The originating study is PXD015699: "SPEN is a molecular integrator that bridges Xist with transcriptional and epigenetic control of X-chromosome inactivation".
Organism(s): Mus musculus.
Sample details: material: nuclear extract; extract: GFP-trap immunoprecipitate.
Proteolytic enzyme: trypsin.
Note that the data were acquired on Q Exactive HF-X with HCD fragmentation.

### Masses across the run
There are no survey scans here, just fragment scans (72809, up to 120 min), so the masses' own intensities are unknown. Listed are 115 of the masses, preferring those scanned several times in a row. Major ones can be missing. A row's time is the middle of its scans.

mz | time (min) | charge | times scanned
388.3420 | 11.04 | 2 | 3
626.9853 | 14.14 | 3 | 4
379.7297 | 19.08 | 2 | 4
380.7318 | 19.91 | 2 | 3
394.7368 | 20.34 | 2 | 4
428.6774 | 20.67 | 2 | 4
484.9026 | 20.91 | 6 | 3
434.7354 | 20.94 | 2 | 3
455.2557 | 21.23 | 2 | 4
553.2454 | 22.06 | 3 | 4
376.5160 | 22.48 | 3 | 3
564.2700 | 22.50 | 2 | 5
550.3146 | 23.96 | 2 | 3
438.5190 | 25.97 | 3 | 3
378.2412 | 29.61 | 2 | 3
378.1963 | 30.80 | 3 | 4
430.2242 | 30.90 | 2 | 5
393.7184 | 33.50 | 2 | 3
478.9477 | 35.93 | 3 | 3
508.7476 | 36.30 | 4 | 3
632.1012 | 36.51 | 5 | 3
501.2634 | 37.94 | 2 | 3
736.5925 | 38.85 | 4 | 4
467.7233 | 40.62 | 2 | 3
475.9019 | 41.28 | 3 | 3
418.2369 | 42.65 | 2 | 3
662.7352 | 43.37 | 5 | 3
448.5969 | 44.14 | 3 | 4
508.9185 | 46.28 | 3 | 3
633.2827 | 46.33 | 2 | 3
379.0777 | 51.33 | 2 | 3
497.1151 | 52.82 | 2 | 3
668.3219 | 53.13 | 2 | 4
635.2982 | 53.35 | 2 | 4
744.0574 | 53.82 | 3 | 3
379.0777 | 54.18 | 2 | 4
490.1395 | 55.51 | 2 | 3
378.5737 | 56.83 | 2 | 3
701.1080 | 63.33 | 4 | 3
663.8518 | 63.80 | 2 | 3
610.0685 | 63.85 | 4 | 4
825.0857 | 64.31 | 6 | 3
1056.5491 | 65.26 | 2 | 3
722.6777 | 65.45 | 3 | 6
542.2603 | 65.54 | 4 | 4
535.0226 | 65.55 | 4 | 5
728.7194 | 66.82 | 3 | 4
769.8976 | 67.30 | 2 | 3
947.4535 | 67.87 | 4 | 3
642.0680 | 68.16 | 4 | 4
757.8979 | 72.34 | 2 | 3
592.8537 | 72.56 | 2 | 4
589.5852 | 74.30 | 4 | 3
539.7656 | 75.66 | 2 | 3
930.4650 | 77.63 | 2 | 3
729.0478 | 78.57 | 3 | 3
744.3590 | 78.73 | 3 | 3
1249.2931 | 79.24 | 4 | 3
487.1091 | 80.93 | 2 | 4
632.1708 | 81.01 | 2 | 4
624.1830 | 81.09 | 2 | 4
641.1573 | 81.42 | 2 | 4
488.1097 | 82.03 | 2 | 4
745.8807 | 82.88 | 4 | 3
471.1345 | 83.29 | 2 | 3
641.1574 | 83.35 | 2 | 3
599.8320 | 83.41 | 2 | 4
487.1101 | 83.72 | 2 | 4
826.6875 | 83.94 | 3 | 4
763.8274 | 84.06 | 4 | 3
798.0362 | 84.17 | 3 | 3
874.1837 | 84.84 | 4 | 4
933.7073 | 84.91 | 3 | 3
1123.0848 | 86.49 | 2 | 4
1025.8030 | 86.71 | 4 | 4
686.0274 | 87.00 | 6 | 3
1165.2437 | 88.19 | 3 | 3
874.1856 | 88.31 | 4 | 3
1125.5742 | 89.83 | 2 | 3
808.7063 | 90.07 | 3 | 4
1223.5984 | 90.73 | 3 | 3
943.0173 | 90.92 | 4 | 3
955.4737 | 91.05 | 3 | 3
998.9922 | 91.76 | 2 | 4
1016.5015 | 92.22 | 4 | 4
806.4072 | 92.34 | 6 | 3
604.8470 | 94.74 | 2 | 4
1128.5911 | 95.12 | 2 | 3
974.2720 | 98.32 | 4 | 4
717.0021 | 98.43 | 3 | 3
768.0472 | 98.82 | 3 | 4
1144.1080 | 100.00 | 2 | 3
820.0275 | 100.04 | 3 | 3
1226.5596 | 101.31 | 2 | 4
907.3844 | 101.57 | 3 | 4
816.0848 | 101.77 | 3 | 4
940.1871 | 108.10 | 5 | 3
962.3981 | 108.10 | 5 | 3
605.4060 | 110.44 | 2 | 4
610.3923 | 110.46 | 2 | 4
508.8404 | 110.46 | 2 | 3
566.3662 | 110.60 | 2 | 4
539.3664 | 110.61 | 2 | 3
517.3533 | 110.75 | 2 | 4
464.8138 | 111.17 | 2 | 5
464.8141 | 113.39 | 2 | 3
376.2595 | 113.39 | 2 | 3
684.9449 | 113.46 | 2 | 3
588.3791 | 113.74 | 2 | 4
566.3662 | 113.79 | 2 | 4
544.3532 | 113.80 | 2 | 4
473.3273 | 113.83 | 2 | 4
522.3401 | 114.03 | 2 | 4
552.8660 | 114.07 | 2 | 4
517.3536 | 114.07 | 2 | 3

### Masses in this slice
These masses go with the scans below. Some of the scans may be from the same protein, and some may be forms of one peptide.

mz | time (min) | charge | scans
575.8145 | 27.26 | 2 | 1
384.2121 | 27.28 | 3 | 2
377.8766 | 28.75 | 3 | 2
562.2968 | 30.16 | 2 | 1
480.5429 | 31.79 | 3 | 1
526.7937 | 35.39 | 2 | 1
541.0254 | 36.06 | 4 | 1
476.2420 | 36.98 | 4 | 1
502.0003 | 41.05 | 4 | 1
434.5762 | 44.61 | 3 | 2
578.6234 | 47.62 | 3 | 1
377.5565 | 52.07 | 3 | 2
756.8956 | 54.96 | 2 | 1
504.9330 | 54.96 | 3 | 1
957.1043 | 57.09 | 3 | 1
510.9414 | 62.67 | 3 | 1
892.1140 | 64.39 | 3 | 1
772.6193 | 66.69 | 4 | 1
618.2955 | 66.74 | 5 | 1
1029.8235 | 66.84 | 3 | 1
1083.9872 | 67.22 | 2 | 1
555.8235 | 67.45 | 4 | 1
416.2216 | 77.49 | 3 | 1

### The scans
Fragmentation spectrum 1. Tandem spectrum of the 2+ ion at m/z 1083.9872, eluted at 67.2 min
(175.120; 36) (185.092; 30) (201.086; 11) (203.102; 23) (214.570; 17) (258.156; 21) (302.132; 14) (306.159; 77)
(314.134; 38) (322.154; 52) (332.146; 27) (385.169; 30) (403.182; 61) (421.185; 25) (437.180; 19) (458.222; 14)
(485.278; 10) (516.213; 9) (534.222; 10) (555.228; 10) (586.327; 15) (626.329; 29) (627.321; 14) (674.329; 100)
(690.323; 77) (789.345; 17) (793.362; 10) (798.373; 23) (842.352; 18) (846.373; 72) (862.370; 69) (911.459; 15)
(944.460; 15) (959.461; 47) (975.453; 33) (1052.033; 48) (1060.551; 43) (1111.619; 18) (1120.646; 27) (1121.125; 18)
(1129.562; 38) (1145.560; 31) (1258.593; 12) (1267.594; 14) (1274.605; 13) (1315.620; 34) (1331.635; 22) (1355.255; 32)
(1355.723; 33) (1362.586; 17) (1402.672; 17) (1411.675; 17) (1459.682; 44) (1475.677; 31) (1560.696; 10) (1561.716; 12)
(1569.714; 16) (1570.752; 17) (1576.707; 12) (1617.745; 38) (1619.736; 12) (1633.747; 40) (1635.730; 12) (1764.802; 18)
Annotated peaks:
690.32 y6
862.37 y8
403.18 b4
322.15 y2
1633.75 y17
314.13 b3-H2O
175.12 y1
975.45 y9
1145.56 y11
1475.68 y15
185.09 b2-H2O
385.17 b4-H2O
626.33 y6-CH4SO
332.15 b3
203.10 b2
798.37 y8-CH4SO
1331.64 y13
258.16 y2-CH4SO
437.18 y3
1411.68 y15-CH4SO
911.46 y9-CH4SO
302.13 TEA internal
1274.61 y12
534.22 b5
516.21 b5-H2O
Suggested sequence: TTEAMGTGSGEGLLGDGPVDM(ox)R
Reliability: moderate
Alternatives: TTEAM(ox)GTGSGEGLLGDGPVDMR (very weak)
The peaks do not settle the modification site.
From: Transcriptional repressor p66 alpha (Gatad2a, Q8CHY6)

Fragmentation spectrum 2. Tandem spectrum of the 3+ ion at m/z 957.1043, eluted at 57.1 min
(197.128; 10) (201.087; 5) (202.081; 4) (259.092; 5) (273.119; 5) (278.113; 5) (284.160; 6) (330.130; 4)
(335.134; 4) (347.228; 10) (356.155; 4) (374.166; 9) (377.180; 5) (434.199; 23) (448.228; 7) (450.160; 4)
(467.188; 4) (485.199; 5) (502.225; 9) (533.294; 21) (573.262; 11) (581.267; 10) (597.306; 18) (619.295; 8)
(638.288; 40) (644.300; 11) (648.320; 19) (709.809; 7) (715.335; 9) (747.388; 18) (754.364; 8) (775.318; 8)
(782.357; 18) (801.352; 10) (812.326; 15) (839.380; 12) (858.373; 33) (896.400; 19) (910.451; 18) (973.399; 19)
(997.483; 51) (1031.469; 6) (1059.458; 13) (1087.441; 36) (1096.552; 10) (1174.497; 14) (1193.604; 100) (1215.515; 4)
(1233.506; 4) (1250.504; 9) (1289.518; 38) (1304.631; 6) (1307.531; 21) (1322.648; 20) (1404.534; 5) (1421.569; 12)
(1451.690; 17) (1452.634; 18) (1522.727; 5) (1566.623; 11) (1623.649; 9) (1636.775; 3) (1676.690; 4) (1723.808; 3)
Annotated peaks:
1193.60 y11
997.48 y9
533.29 y5
1322.65 y12
648.32 y6
597.31 y11^2
747.39 y7
910.45 y8
1451.69 y13
644.30 b7
573.26 b6
197.13 PV internal
1096.55 y10
347.23 y3
715.34 b8
502.23 b5
374.17 b4
1304.63 y12-H2O
284.16 PVS internal
1522.73 y14
201.09 AE internal
259.09 EE internal
273.12 ASN internal
485.20 b5-NH3
202.08 SN internal
330.13 AEE internal
1215.52 b14-H2O
356.16 b4-H2O
1676.69 b18
1723.81 y16
1636.78 y15
Suggested sequence: STGQQAAADGSTASNAEEPVSYVDGESLK
Reliability: very strong
From: MORC family CW-type zinc finger protein 3 (Morc3, F7BJB9)

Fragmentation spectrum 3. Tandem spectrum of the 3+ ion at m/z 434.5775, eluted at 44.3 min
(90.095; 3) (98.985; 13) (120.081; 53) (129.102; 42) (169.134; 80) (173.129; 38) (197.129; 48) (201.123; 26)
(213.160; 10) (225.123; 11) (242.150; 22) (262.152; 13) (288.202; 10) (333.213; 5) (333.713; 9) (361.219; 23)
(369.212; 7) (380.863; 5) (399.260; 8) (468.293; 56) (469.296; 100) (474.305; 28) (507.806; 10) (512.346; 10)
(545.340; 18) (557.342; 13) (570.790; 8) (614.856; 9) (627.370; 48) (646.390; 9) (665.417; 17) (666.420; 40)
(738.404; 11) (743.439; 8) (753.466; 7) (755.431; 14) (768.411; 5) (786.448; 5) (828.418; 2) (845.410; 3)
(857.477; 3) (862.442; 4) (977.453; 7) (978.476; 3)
Annotated peaks:
474.31 y4
361.22 y3
242.15 b2
545.34 y5
262.15 y2
225.12 b2-NH3
646.39 y6
786.45 y8-H2O
857.48 y9-H2O
828.42 b9
Suggested sequence: LQNAASATALVSR
Reliability: very strong
From: Transcriptional repressor p66 alpha (Gatad2a, Q8CHY6)

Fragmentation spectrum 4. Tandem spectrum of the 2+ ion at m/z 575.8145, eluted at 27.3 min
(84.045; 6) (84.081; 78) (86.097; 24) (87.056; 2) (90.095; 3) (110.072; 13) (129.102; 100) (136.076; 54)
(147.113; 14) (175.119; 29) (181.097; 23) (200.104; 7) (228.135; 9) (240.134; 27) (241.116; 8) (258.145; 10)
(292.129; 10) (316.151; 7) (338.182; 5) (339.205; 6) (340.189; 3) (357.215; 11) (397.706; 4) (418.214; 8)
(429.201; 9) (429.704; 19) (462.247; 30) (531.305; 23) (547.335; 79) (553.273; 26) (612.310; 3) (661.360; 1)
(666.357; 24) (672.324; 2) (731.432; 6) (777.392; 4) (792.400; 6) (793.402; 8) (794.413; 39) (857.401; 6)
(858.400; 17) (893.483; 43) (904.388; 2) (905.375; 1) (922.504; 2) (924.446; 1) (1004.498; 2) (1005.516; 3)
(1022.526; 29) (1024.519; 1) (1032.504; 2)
Annotated peaks:
84.08 K-NH3 immonium
136.08 Y immonium
893.48 y7
794.41 y6
175.12 y1
1022.53 y8
240.13 b2-H2O
553.27 y4
86.10 L/I immonium
666.36 y5
357.22 b3
258.15 b2
292.13 QY internal
228.14 VQ internal
241.12 b2-NH3
339.21 b3-H2O
84.05 E-H2O immonium
338.18 y2
777.39 y6-NH3
340.19 b3-NH3
Suggested sequence: KEVQISQYR
Reliability: very strong
From: REST corepressor 2 (Rcor2, Q8C796)

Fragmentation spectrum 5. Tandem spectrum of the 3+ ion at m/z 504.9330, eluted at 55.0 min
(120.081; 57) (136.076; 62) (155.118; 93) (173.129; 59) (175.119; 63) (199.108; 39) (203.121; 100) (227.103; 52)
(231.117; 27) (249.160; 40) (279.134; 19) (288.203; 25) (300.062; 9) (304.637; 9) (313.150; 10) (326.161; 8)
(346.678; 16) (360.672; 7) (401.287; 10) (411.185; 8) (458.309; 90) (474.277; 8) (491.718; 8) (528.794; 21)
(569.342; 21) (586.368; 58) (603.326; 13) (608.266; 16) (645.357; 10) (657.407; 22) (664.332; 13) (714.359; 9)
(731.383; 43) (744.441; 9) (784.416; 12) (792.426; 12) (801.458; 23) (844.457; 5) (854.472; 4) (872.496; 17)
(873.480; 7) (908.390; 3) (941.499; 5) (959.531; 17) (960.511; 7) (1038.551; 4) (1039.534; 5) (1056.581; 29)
Annotated peaks:
203.12 a2
458.31 y4
175.12 y1
586.37 y5
227.10 PE internal
199.11 PE-CO internal
1056.58 y11
231.12 b2
288.20 y2
801.46 y8
657.41 y6
569.34 y5-NH3
528.79 y11^2
872.50 y9
959.53 y10
401.29 y3
313.15 PSAG internal
744.44 y7
411.19 PEPS internal
Suggested sequence: VMPEPSAGSAQGLLR
Reliability: very strong
From: Transcriptional repressor p66 alpha (Gatad2a, Q8CHY6)

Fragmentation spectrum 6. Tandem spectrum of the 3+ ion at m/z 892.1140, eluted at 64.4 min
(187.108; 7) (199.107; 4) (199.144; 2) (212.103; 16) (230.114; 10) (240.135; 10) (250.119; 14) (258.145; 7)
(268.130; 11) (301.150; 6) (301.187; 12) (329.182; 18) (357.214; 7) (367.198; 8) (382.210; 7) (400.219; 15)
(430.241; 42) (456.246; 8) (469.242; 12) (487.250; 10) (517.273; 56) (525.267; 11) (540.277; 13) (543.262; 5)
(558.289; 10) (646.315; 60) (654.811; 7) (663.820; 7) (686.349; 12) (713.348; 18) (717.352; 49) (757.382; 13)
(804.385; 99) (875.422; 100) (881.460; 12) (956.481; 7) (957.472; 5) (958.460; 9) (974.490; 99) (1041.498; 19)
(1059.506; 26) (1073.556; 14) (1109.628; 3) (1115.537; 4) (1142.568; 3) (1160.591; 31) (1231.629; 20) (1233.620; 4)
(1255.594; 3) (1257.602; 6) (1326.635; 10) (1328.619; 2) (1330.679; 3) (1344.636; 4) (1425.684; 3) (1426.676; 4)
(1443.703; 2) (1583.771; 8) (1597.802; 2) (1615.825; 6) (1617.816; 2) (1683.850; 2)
Annotated peaks:
875.42 y9
974.49 y10
804.39 y8
646.32 y6
517.27 y5
717.35 y7
430.24 y4
1160.59 y12
1059.51 b12
1231.63 y13
1041.50 b12-H2O
329.18 b4
212.10 b3-H2O
400.22 b5
1073.56 y11
757.38 b9
540.28 b7-H2O
686.35 b8
469.24 b6-H2O
301.19 a4
240.14 VAS-H2O internal
558.29 b7
487.25 b6
1326.64 b15-H2O
230.11 b3
958.46 b11
1583.77 b18-H2O
456.25 PTSVA internal
258.15 VAS internal
956.48 y10-H2O
382.21 b5-H2O
187.11 SV internal
357.21 VASV internal
1615.83 y17
1257.60 b14
957.47 y10-NH3
199.11 TP internal
1344.64 b15
1426.68 b16-NH3
1425.68 b16-H2O
1443.70 b16
199.14 VV internal
Suggested sequence: GTAVASAQANSTPTSVASVVASAESPASR
Reliability: very strong
From: Transcriptional repressor p66 alpha (Gatad2a, Q8CHY6)

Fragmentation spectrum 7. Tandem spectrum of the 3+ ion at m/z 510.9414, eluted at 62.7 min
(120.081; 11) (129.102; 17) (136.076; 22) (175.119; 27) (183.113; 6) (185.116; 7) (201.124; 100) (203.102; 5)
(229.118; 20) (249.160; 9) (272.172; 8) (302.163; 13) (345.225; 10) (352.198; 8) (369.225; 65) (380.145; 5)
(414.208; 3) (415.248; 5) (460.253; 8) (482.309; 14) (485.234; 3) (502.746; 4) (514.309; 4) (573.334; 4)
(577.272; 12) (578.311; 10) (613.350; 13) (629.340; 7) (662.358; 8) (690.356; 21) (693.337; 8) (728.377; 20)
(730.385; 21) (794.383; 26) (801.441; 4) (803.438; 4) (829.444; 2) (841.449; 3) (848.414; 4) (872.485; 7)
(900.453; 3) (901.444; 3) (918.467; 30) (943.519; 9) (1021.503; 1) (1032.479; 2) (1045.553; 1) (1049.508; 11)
Annotated peaks:
201.12 LD-CO internal
369.23 y3
918.47 b7
175.12 y1
136.08 Y immonium
690.36 b5
229.12 LD internal
728.38 y6
482.31 y4
613.35 y5
577.27 b4
1049.51 b8
352.20 y3-NH3
662.36 a5
272.17 y2
185.12 y3^2
803.44 b6
901.44 b7-NH3
414.21 b3
900.45 b7-H2O
1032.48 b8-NH3
Suggested sequence: QREYLLDMIPPR
Reliability: very strong
From: Transcriptional repressor p66 alpha (Gatad2a, Q8CHY6) (or a close relative)

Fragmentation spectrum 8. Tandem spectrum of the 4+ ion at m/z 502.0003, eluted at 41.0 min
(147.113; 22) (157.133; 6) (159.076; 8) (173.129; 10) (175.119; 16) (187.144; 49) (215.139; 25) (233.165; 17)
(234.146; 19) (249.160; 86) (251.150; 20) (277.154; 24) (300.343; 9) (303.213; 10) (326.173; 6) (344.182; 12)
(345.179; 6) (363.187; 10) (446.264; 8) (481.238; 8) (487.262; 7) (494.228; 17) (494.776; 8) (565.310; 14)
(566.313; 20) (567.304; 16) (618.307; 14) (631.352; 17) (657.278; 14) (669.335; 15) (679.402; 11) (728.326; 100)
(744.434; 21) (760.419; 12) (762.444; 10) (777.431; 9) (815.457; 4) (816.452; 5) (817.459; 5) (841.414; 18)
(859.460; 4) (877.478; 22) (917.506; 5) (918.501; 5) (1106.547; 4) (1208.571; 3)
Annotated peaks:
187.14 a2
215.14 b2
147.11 y1
631.35 y5-NH3
618.31 y10^2
344.18 b3
777.43 y6
487.26 y8-H2O^2
326.17 b3-H2O
859.46 y7-NH3
1106.55 y9
Suggested sequence: TLEPDLTEDDVENKKMK
Reliability: strong
From: Transcriptional repressor p66 alpha (Gatad2a, Q8CHY6)
Another precursor seems to contribute: YLAYMESK (2+, m/z 502.74): y2 234.15, b2 277.15, y3 363.19, y4 494.23, y6 728.33, y7 841.41

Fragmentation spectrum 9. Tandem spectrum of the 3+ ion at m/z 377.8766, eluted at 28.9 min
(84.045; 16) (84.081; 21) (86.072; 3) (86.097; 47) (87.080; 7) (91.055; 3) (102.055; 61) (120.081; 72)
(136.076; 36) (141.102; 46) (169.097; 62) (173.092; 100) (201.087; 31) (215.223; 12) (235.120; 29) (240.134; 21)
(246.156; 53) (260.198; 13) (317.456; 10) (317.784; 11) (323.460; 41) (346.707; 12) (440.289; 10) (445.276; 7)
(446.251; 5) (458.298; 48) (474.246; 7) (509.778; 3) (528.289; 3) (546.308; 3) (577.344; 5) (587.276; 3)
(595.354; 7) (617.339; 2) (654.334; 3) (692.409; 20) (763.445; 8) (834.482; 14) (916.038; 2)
Annotated peaks:
173.09 a2
102.06 E immonium
458.30 y4
86.10 L/I immonium
201.09 b2
240.13 PAA internal
84.08 K-NH3 immonium
692.41 y6
84.05 E-H2O immonium
834.48 y8
260.20 y2
346.71 y6^2
440.29 y4-H2O
763.45 y7
474.25 PAAPH internal
595.35 y5
577.34 y5-H2O
Suggested sequence: AEPAAPHPTLK
Reliability: very strong
From: Transcriptional repressor p66 alpha (Gatad2a, Q8CHY6)

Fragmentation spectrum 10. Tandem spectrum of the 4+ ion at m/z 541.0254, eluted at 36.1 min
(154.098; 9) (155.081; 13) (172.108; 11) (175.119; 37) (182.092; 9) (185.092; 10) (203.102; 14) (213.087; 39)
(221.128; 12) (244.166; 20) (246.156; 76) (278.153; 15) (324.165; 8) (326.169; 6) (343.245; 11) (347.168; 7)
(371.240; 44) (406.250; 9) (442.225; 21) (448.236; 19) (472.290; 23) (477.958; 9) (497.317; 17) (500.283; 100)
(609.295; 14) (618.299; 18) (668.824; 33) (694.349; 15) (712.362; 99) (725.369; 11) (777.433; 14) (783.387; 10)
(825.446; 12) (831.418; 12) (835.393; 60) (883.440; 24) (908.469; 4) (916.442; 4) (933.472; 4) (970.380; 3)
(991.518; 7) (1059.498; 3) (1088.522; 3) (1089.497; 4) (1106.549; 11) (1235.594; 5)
Against scan 8, this peptide measures about 156.10 Da heavier. Shared peaks include scan 8's y6, y9 and y10^2. Moved by the same mass: that scan's b2 to 371.24 (b3 here), b3 to 500.28 (b4 here).
Annotated peaks:
500.28 b4
712.36 b6
371.24 b3
213.09 PD internal
668.82 y11^2
472.29 a4
618.30 y10^2
278.15 y2
694.35 b6-H2O
777.43 y6
609.30 y10-H2O^2
825.45 b7
343.25 a3
1106.55 y9
725.37 y12^2
185.09 PD-CO internal
406.25 y3
991.52 y8
326.17 PDL internal
1235.59 y10
933.47 b16-H2O^2
Suggested sequence: RTLEPDLTEDDVENKKMK
Reliability: very strong
From: Transcriptional repressor p66 alpha (Gatad2a, Q8CHY6)

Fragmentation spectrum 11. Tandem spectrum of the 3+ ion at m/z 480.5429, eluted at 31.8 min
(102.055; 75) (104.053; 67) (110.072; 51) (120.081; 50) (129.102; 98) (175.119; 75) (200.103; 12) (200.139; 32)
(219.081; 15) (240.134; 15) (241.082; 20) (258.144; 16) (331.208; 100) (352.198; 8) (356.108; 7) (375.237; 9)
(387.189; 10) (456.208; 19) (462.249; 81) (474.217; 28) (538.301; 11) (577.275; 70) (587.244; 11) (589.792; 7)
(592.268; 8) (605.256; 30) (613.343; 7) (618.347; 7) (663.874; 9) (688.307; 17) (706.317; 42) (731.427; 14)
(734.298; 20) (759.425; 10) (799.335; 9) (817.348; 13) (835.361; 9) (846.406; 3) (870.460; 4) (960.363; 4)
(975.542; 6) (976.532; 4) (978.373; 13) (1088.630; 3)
Annotated peaks:
331.21 y3
462.25 y4
102.06 E immonium
175.12 y1
577.28 y5
104.05 M immonium
706.32 y6
605.26 b5
474.22 b4
734.30 b6
456.21 b4-H2O
688.31 y6-H2O
258.14 b2
219.08 SM internal
240.13 b2-H2O
978.37 b8
817.35 y7-H2O
587.24 b5-H2O
387.19 b3
835.36 y7
960.36 b8-H2O
Suggested sequence: KEESMEEDMGVR
Reliability: very strong
From: MORC family CW-type zinc finger protein 3 (Morc3, F7BJB9)

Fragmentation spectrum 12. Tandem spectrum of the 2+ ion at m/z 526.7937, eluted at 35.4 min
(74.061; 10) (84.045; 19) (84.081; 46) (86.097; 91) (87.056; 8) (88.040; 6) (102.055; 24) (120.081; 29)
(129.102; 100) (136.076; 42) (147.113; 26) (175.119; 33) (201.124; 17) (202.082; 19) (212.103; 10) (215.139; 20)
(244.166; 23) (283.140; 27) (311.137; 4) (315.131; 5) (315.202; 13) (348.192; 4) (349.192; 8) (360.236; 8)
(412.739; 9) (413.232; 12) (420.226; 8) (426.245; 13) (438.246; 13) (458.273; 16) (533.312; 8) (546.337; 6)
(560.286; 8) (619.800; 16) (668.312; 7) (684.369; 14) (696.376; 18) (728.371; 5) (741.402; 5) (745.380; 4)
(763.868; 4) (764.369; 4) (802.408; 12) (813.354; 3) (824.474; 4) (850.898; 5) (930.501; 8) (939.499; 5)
Annotated peaks:
129.10 y1-H2O
86.10 L/I immonium
84.08 K-NH3 immonium
136.08 Y immonium
147.11 y1
696.38 y6
201.12 a2
412.74 y7^2
420.23 y4
349.19 y3
533.31 y5
88.04 D immonium
939.50 y8
824.47 y7
348.19 YIA internal
Suggested sequence: LDKYIAMAK
Reliability: very strong
From: REST corepressor 2 (Rcor2, Q8C796)

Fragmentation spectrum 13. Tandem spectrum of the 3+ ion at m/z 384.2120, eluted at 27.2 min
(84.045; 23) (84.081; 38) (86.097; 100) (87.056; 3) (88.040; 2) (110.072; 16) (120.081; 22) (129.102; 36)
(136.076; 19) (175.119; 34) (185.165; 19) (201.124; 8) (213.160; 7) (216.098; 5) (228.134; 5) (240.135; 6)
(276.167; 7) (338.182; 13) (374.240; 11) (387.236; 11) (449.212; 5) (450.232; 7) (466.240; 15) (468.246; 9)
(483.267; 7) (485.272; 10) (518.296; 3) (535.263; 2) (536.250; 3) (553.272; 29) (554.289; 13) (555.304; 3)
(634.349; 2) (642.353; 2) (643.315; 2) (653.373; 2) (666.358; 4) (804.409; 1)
The same neutral mass as scan 4, at another charge and at about the same time. The peaks in common include that scan's y1, y2, y4 and y5.
Annotated peaks:
86.10 L/I immonium
84.08 K-NH3 immonium
175.12 y1
553.27 y4
84.05 E-H2O immonium
136.08 Y immonium
466.24 y3
338.18 y2
485.27 b4
468.25 b4-NH3
201.12 IS internal
240.14 b2-H2O
228.13 VQ internal
216.10 SQ internal
449.21 y3-NH3
666.36 y5
536.25 y4-NH3
535.26 y4-H2O
Suggested sequence: KEVQISQYR
Reliability: very strong
From: REST corepressor 2 (Rcor2, Q8C796)

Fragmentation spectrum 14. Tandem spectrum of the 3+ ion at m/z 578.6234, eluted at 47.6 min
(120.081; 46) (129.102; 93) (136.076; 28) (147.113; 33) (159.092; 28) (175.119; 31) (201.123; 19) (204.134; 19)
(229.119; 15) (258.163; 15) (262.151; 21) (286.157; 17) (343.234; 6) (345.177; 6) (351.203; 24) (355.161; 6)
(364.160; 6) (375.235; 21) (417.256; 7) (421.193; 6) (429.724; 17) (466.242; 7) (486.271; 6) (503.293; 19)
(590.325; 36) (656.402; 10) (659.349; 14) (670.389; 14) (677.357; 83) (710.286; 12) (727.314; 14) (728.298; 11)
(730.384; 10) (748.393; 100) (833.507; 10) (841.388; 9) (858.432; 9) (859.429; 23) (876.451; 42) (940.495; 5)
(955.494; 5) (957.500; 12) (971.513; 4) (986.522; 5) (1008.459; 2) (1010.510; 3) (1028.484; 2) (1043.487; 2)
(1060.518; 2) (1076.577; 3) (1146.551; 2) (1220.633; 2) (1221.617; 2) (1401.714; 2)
Annotated peaks:
748.39 y7
677.36 y6
876.45 y8
590.33 y5
175.12 y1
159.09 W immonium
859.43 y8-NH3
262.15 y2
375.24 y3
201.12 SL internal
503.29 y4
429.72 y8-H2O^2
286.16 b2
258.16 a2
727.31 b7-H2O
659.35 y6-H2O
728.30 b7-NH3
730.38 y7-H2O
841.39 b8-NH3
486.27 y4-NH3
345.18 GSSL internal
1076.58 y10
Suggested sequence: VWNNGSSLQASSQLSR
Reliability: very strong
From: Transcriptional repressor p66 alpha (Gatad2a, Q8CHY6)

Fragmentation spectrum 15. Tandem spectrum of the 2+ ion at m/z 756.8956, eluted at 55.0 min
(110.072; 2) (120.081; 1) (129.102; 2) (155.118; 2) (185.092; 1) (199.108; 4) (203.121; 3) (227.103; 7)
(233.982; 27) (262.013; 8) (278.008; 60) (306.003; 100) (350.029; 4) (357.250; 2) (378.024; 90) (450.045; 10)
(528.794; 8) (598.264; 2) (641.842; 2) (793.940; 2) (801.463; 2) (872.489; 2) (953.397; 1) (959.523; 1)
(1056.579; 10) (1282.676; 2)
The same neutral mass as scan 5, in a different charge state and at about the same time. Recurring here: that scan's y8, y9, y10, y11 and y11^2.
Annotated peaks:
1056.58 y11
528.79 y11^2
203.12 a2
1282.68 y13
801.46 y8
872.49 y9
641.84 y13^2
959.52 y10
Suggested sequence: VMPEPSAGSAQGLLR
Reliability: strong
From: Transcriptional repressor p66 alpha (Gatad2a, Q8CHY6)

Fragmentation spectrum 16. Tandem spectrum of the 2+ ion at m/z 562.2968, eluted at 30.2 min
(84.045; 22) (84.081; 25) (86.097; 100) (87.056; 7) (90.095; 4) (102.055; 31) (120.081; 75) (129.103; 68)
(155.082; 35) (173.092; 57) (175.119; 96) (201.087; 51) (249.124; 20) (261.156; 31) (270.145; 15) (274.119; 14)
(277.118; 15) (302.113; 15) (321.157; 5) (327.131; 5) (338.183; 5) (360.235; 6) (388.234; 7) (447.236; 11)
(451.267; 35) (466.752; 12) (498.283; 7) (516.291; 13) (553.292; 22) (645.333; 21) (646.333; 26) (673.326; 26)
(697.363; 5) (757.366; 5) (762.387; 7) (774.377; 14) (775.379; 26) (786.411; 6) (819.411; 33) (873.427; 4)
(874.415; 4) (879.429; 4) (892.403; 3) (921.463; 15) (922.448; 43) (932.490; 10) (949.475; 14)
Annotated peaks:
86.10 L/I immonium
175.12 y1
451.27 y3
819.41 y7-NH3
673.33 b7
553.29 prec-H2O^2
645.33 a7
270.15 b3-H2O
949.48 b9
466.75 y8-NH3^2
932.49 y8-NH3
762.39 y6-NH3
786.41 b8
338.18 y2
321.16 y2-NH3
Suggested sequence: SSLGGRDLYR
Reliability: moderate

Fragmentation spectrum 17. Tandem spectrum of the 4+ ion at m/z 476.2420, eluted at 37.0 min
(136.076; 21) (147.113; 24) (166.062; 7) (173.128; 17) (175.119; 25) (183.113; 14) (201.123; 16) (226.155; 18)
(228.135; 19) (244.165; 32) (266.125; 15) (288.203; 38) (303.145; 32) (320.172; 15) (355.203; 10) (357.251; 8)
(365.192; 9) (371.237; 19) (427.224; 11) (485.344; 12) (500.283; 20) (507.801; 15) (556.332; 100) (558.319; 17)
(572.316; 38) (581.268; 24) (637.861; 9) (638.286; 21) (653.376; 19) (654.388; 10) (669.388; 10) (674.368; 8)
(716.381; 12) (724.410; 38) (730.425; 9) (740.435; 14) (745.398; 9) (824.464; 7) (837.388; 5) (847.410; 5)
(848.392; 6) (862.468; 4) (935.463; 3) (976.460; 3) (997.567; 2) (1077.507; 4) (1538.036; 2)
Compared with scan 10, the neutral mass is about 259.13 Da lighter. Recurring here: scan 10's b3 and b4. Shifted by that mass: scan 10's y3 to 147.11 (y1 here), y9 to 847.41 (y7 here), y10 to 976.46 (y8 here).
Annotated peaks:
147.11 y1
500.28 b4
371.24 b3
847.41 y7
1077.51 y9
976.46 y8
Suggested sequence: RTLEPDLTEDDVENKK
Reliability: strong
From: Transcriptional repressor p66 alpha (Gatad2a, Q8CHY6)

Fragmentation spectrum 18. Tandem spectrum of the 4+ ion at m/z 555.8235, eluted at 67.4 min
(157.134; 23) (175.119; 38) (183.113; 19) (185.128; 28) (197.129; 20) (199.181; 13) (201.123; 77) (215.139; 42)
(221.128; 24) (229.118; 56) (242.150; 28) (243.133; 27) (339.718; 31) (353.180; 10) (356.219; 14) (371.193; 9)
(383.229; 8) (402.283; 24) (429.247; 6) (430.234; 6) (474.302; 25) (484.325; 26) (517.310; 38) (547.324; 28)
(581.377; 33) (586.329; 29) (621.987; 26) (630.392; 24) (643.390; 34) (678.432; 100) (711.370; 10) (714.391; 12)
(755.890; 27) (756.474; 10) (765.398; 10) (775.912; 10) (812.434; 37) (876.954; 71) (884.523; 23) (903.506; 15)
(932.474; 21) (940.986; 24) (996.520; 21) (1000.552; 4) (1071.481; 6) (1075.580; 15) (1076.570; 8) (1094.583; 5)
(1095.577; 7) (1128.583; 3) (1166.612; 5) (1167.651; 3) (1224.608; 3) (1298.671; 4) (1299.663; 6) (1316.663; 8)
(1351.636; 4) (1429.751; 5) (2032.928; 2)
Annotated peaks:
678.43 y6
175.12 y1
581.38 y5
339.72 y6^2
484.33 y4
1075.58 b10
1316.66 b13
430.23 b4
1299.66 b13-NH3
1429.75 b14
1298.67 b13-H2O
Suggested sequence: TSLQTSSTRIPGSIIPPPLVR
Reliability: strong
From: Transcriptional repressor p66 alpha (Gatad2a, Q8CHY6)

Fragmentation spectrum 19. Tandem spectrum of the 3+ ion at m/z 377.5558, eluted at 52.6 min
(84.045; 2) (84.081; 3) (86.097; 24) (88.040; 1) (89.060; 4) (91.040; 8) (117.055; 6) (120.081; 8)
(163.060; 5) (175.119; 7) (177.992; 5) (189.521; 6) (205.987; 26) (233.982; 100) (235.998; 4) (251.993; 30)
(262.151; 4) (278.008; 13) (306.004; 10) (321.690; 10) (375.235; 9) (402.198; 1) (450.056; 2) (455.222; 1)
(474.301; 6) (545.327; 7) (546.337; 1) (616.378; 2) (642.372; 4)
Annotated peaks:
86.10 L/I immonium
375.24 y3
175.12 y1
474.30 y4
262.15 y2
616.38 y6
Suggested sequence: ISATAAAAVLSR
Reliability: strong
From: Transcriptional repressor p66 alpha (Gatad2a, Q8CHY6)

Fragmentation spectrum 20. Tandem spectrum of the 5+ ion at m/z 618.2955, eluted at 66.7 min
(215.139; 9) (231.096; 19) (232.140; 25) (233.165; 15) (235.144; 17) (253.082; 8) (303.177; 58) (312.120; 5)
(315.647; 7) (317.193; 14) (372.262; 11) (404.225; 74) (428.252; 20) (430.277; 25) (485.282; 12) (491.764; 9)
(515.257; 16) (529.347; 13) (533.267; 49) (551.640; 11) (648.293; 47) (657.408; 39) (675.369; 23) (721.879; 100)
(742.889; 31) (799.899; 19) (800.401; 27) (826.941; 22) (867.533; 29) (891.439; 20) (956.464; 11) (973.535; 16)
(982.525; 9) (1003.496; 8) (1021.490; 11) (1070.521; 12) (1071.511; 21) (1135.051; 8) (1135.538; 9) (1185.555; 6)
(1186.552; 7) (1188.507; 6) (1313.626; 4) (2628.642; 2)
Annotated peaks:
404.23 y4
303.18 y3
533.27 y5
648.29 y6
742.89 y13^2
800.40 y14^2
232.14 y2
891.44 y22^3
231.10 TE internal
515.26 y5-H2O
1003.50 y17^2
315.65 y6-H2O^2
Suggested sequence: NATEFDFEKDKYDIRIPEDLDETAGR
Reliability: strong
From: MORC family CW-type zinc finger protein 3 (Morc3, F7BJB9)

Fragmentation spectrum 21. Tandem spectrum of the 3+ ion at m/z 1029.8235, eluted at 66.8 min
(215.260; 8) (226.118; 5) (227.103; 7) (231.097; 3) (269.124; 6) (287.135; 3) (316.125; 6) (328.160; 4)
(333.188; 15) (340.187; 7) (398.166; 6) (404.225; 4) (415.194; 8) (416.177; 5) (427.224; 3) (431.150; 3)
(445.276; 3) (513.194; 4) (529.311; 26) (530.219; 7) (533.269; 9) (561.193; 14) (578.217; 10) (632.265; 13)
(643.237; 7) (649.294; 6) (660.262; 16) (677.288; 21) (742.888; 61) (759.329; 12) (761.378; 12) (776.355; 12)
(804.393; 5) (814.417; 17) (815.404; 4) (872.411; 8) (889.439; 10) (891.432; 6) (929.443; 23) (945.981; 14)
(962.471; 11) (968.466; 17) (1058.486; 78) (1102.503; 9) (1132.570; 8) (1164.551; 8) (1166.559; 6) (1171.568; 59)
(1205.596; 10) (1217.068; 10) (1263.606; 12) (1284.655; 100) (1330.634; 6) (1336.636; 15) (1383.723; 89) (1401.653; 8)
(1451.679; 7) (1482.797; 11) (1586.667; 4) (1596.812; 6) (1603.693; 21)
The same neutral mass as scan 20, in a different charge state and at about the same time. Recurring here: scan 20's y4, y5 and y13^2.
Annotated peaks:
742.89 y13^2
1603.69 b13
660.26 b6-H2O
1336.64 y22^2
945.98 y16^2
761.38 y7
1205.60 y20^2
533.27 y5
1102.50 y10
1451.68 y24^2
340.19 IPE internal
269.12 b3-H2O
398.17 b4-H2O
416.18 b4
1586.67 b13-NH3
404.23 y4
287.14 b3
Suggested sequence: NATEFDFEKDKYDIRIPEDLDETAGR
Reliability: strong
From: MORC family CW-type zinc finger protein 3 (Morc3, F7BJB9)
Another precursor seems to contribute: FDSNNVVLIEDNGNPVGTR (2+, m/z 1030.51): y3 333.19, y5 529.31, b5 578.22, b6 677.29, b7 776.36, y8 814.42, b8 889.44, y9 929.44, y10 1058.49, y11 1171.57, y12 1284.66, y13 1383.72, y14 1482.80

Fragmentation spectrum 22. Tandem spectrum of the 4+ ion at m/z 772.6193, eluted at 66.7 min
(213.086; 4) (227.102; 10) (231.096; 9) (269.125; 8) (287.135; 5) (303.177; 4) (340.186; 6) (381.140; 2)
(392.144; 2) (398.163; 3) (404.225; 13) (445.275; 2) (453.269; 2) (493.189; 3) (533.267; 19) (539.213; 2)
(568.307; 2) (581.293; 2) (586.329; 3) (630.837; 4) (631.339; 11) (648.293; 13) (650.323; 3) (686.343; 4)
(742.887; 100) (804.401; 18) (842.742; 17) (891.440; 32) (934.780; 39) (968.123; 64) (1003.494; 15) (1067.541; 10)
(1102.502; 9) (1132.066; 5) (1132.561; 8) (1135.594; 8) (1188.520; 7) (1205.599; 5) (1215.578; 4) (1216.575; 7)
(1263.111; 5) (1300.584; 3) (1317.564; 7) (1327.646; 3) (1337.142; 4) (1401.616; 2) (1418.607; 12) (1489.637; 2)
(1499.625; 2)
The same neutral mass as scan 21, at another charge and at about the same time. Shared peaks include scan 21's b3, y4, y5, y10, y13^2 and y20^2.
Annotated peaks:
742.89 y13^2
968.12 y24^3
891.44 y22^3
533.27 y5
1003.49 y17^2
648.29 y6
404.23 y4
1067.54 y18^2
227.10 PE internal
1102.50 y10
231.10 TE internal
269.13 b3-H2O
1132.56 y19^2 13C
340.19 IPE internal
1205.60 y20^2
1132.07 y19^2
287.14 b3
1263.11 y21^2
1215.58 y11
303.18 y3
686.34 y12^2
213.09 TE-H2O internal
1327.65 y22-H2O^2
493.19 TEFD internal
398.16 b4-H2O
392.14 EFD internal
539.21 EFDF internal
Suggested sequence: NATEFDFEKDKYDIRIPEDLDETAGR
Reliability: very strong
From: MORC family CW-type zinc finger protein 3 (Morc3, F7BJB9)

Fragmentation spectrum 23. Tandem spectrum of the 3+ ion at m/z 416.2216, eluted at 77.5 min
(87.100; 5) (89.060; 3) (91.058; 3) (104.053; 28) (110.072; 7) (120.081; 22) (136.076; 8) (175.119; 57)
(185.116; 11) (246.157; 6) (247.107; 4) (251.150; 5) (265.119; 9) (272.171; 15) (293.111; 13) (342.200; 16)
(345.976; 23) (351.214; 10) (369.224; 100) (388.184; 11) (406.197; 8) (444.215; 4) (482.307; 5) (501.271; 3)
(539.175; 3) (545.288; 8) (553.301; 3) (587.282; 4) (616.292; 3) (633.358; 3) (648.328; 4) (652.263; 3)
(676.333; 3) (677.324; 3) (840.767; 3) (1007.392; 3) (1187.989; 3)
Compared with scan 7, this peptide measures about 284.16 Da lighter. Recurring here: that scan's y1, y2, y3, y3^2 and y4. Moved by the same mass: scan 7's b4 to 293.11 (b2 here), b5 to 406.20 (b3 here).
Annotated peaks:
369.22 y3
175.12 y1
104.05 M immonium
342.20 LLD internal
272.17 y2
293.11 b2
388.18 b3-H2O
185.12 y3^2
351.21 y3-H2O
265.12 a2
406.20 b3
136.08 Y immonium
482.31 y4
501.27 b4-H2O
616.29 b5-H2O
Suggested sequence: EYLLDMIPPR
Reliability: very strong
From: Transcriptional repressor p66 alpha (Gatad2a, Q8CHY6) (or a close relative)

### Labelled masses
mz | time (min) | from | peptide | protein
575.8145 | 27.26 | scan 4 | KEVQISQYR | Rcor2
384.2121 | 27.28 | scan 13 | KEVQISQYR | Rcor2
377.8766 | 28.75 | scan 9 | AEPAAPHPTLK | Gatad2a
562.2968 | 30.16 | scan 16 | SSLGGRDLYR (uncertain) | -
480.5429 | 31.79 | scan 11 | KEESMEEDMGVR | Morc3
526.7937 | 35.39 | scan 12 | LDKYIAMAK | Rcor2
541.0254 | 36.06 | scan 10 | RTLEPDLTEDDVENKKMK | Gatad2a
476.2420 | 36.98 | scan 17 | RTLEPDLTEDDVENKK | Gatad2a
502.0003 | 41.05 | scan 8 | TLEPDLTEDDVENKKMK | Gatad2a
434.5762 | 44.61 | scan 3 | LQNAASATALVSR | Gatad2a
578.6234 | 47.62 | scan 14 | VWNNGSSLQASSQLSR | Gatad2a
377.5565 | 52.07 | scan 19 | ISATAAAAVLSR | Gatad2a
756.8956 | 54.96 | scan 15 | VMPEPSAGSAQGLLR | Gatad2a
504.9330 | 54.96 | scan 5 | VMPEPSAGSAQGLLR | Gatad2a
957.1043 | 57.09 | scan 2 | STGQQAAADGSTASNAEEPVSYVDGESLK | Morc3
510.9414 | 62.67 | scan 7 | QREYLLDMIPPR | Gatad2a (or a close relative)
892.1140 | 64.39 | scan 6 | GTAVASAQANSTPTSVASVVASAESPASR | Gatad2a
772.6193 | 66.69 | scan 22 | NATEFDFEKDKYDIRIPEDLDETAGR | Morc3
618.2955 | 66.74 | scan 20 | NATEFDFEKDKYDIRIPEDLDETAGR | Morc3
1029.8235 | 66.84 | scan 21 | NATEFDFEKDKYDIRIPEDLDETAGR | Morc3
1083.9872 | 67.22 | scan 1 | TTEAMGTGSGEGLLGDGPVDM(ox)R (site uncertain) | Gatad2a
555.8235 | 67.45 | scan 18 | TSLQTSSTRIPGSIIPPPLVR | Gatad2a
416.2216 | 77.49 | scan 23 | EYLLDMIPPR | Gatad2a (or a close relative)

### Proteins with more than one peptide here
- Scans 1, 3, 5, 6, 7, 8, 9, 10, 14, 15, 17, 18, 19 and 23: 13 peptides of Transcriptional repressor p66 alpha (Gatad2a, Q8CHY6). These scans cover residues 13-30, 46-82, 201-221, 311-339, 400-411, 486-496, 514-529, 548-560 and 609-620 of its 629 residues. 2 of the peptides could also come from a close relative.
- Scans 2, 11, 20, 21 and 22: 3 peptides of MORC family CW-type zinc finger protein 3 (Morc3, F7BJB9). These scans cover residues 206-231, 658-669 and 866-894 of its 942 residues.
- Scans 4, 12 and 13: 2 peptides of REST corepressor 2 (Rcor2, Q8C796). These scans cover residues 89-97 and 241-249 of its 523 residues.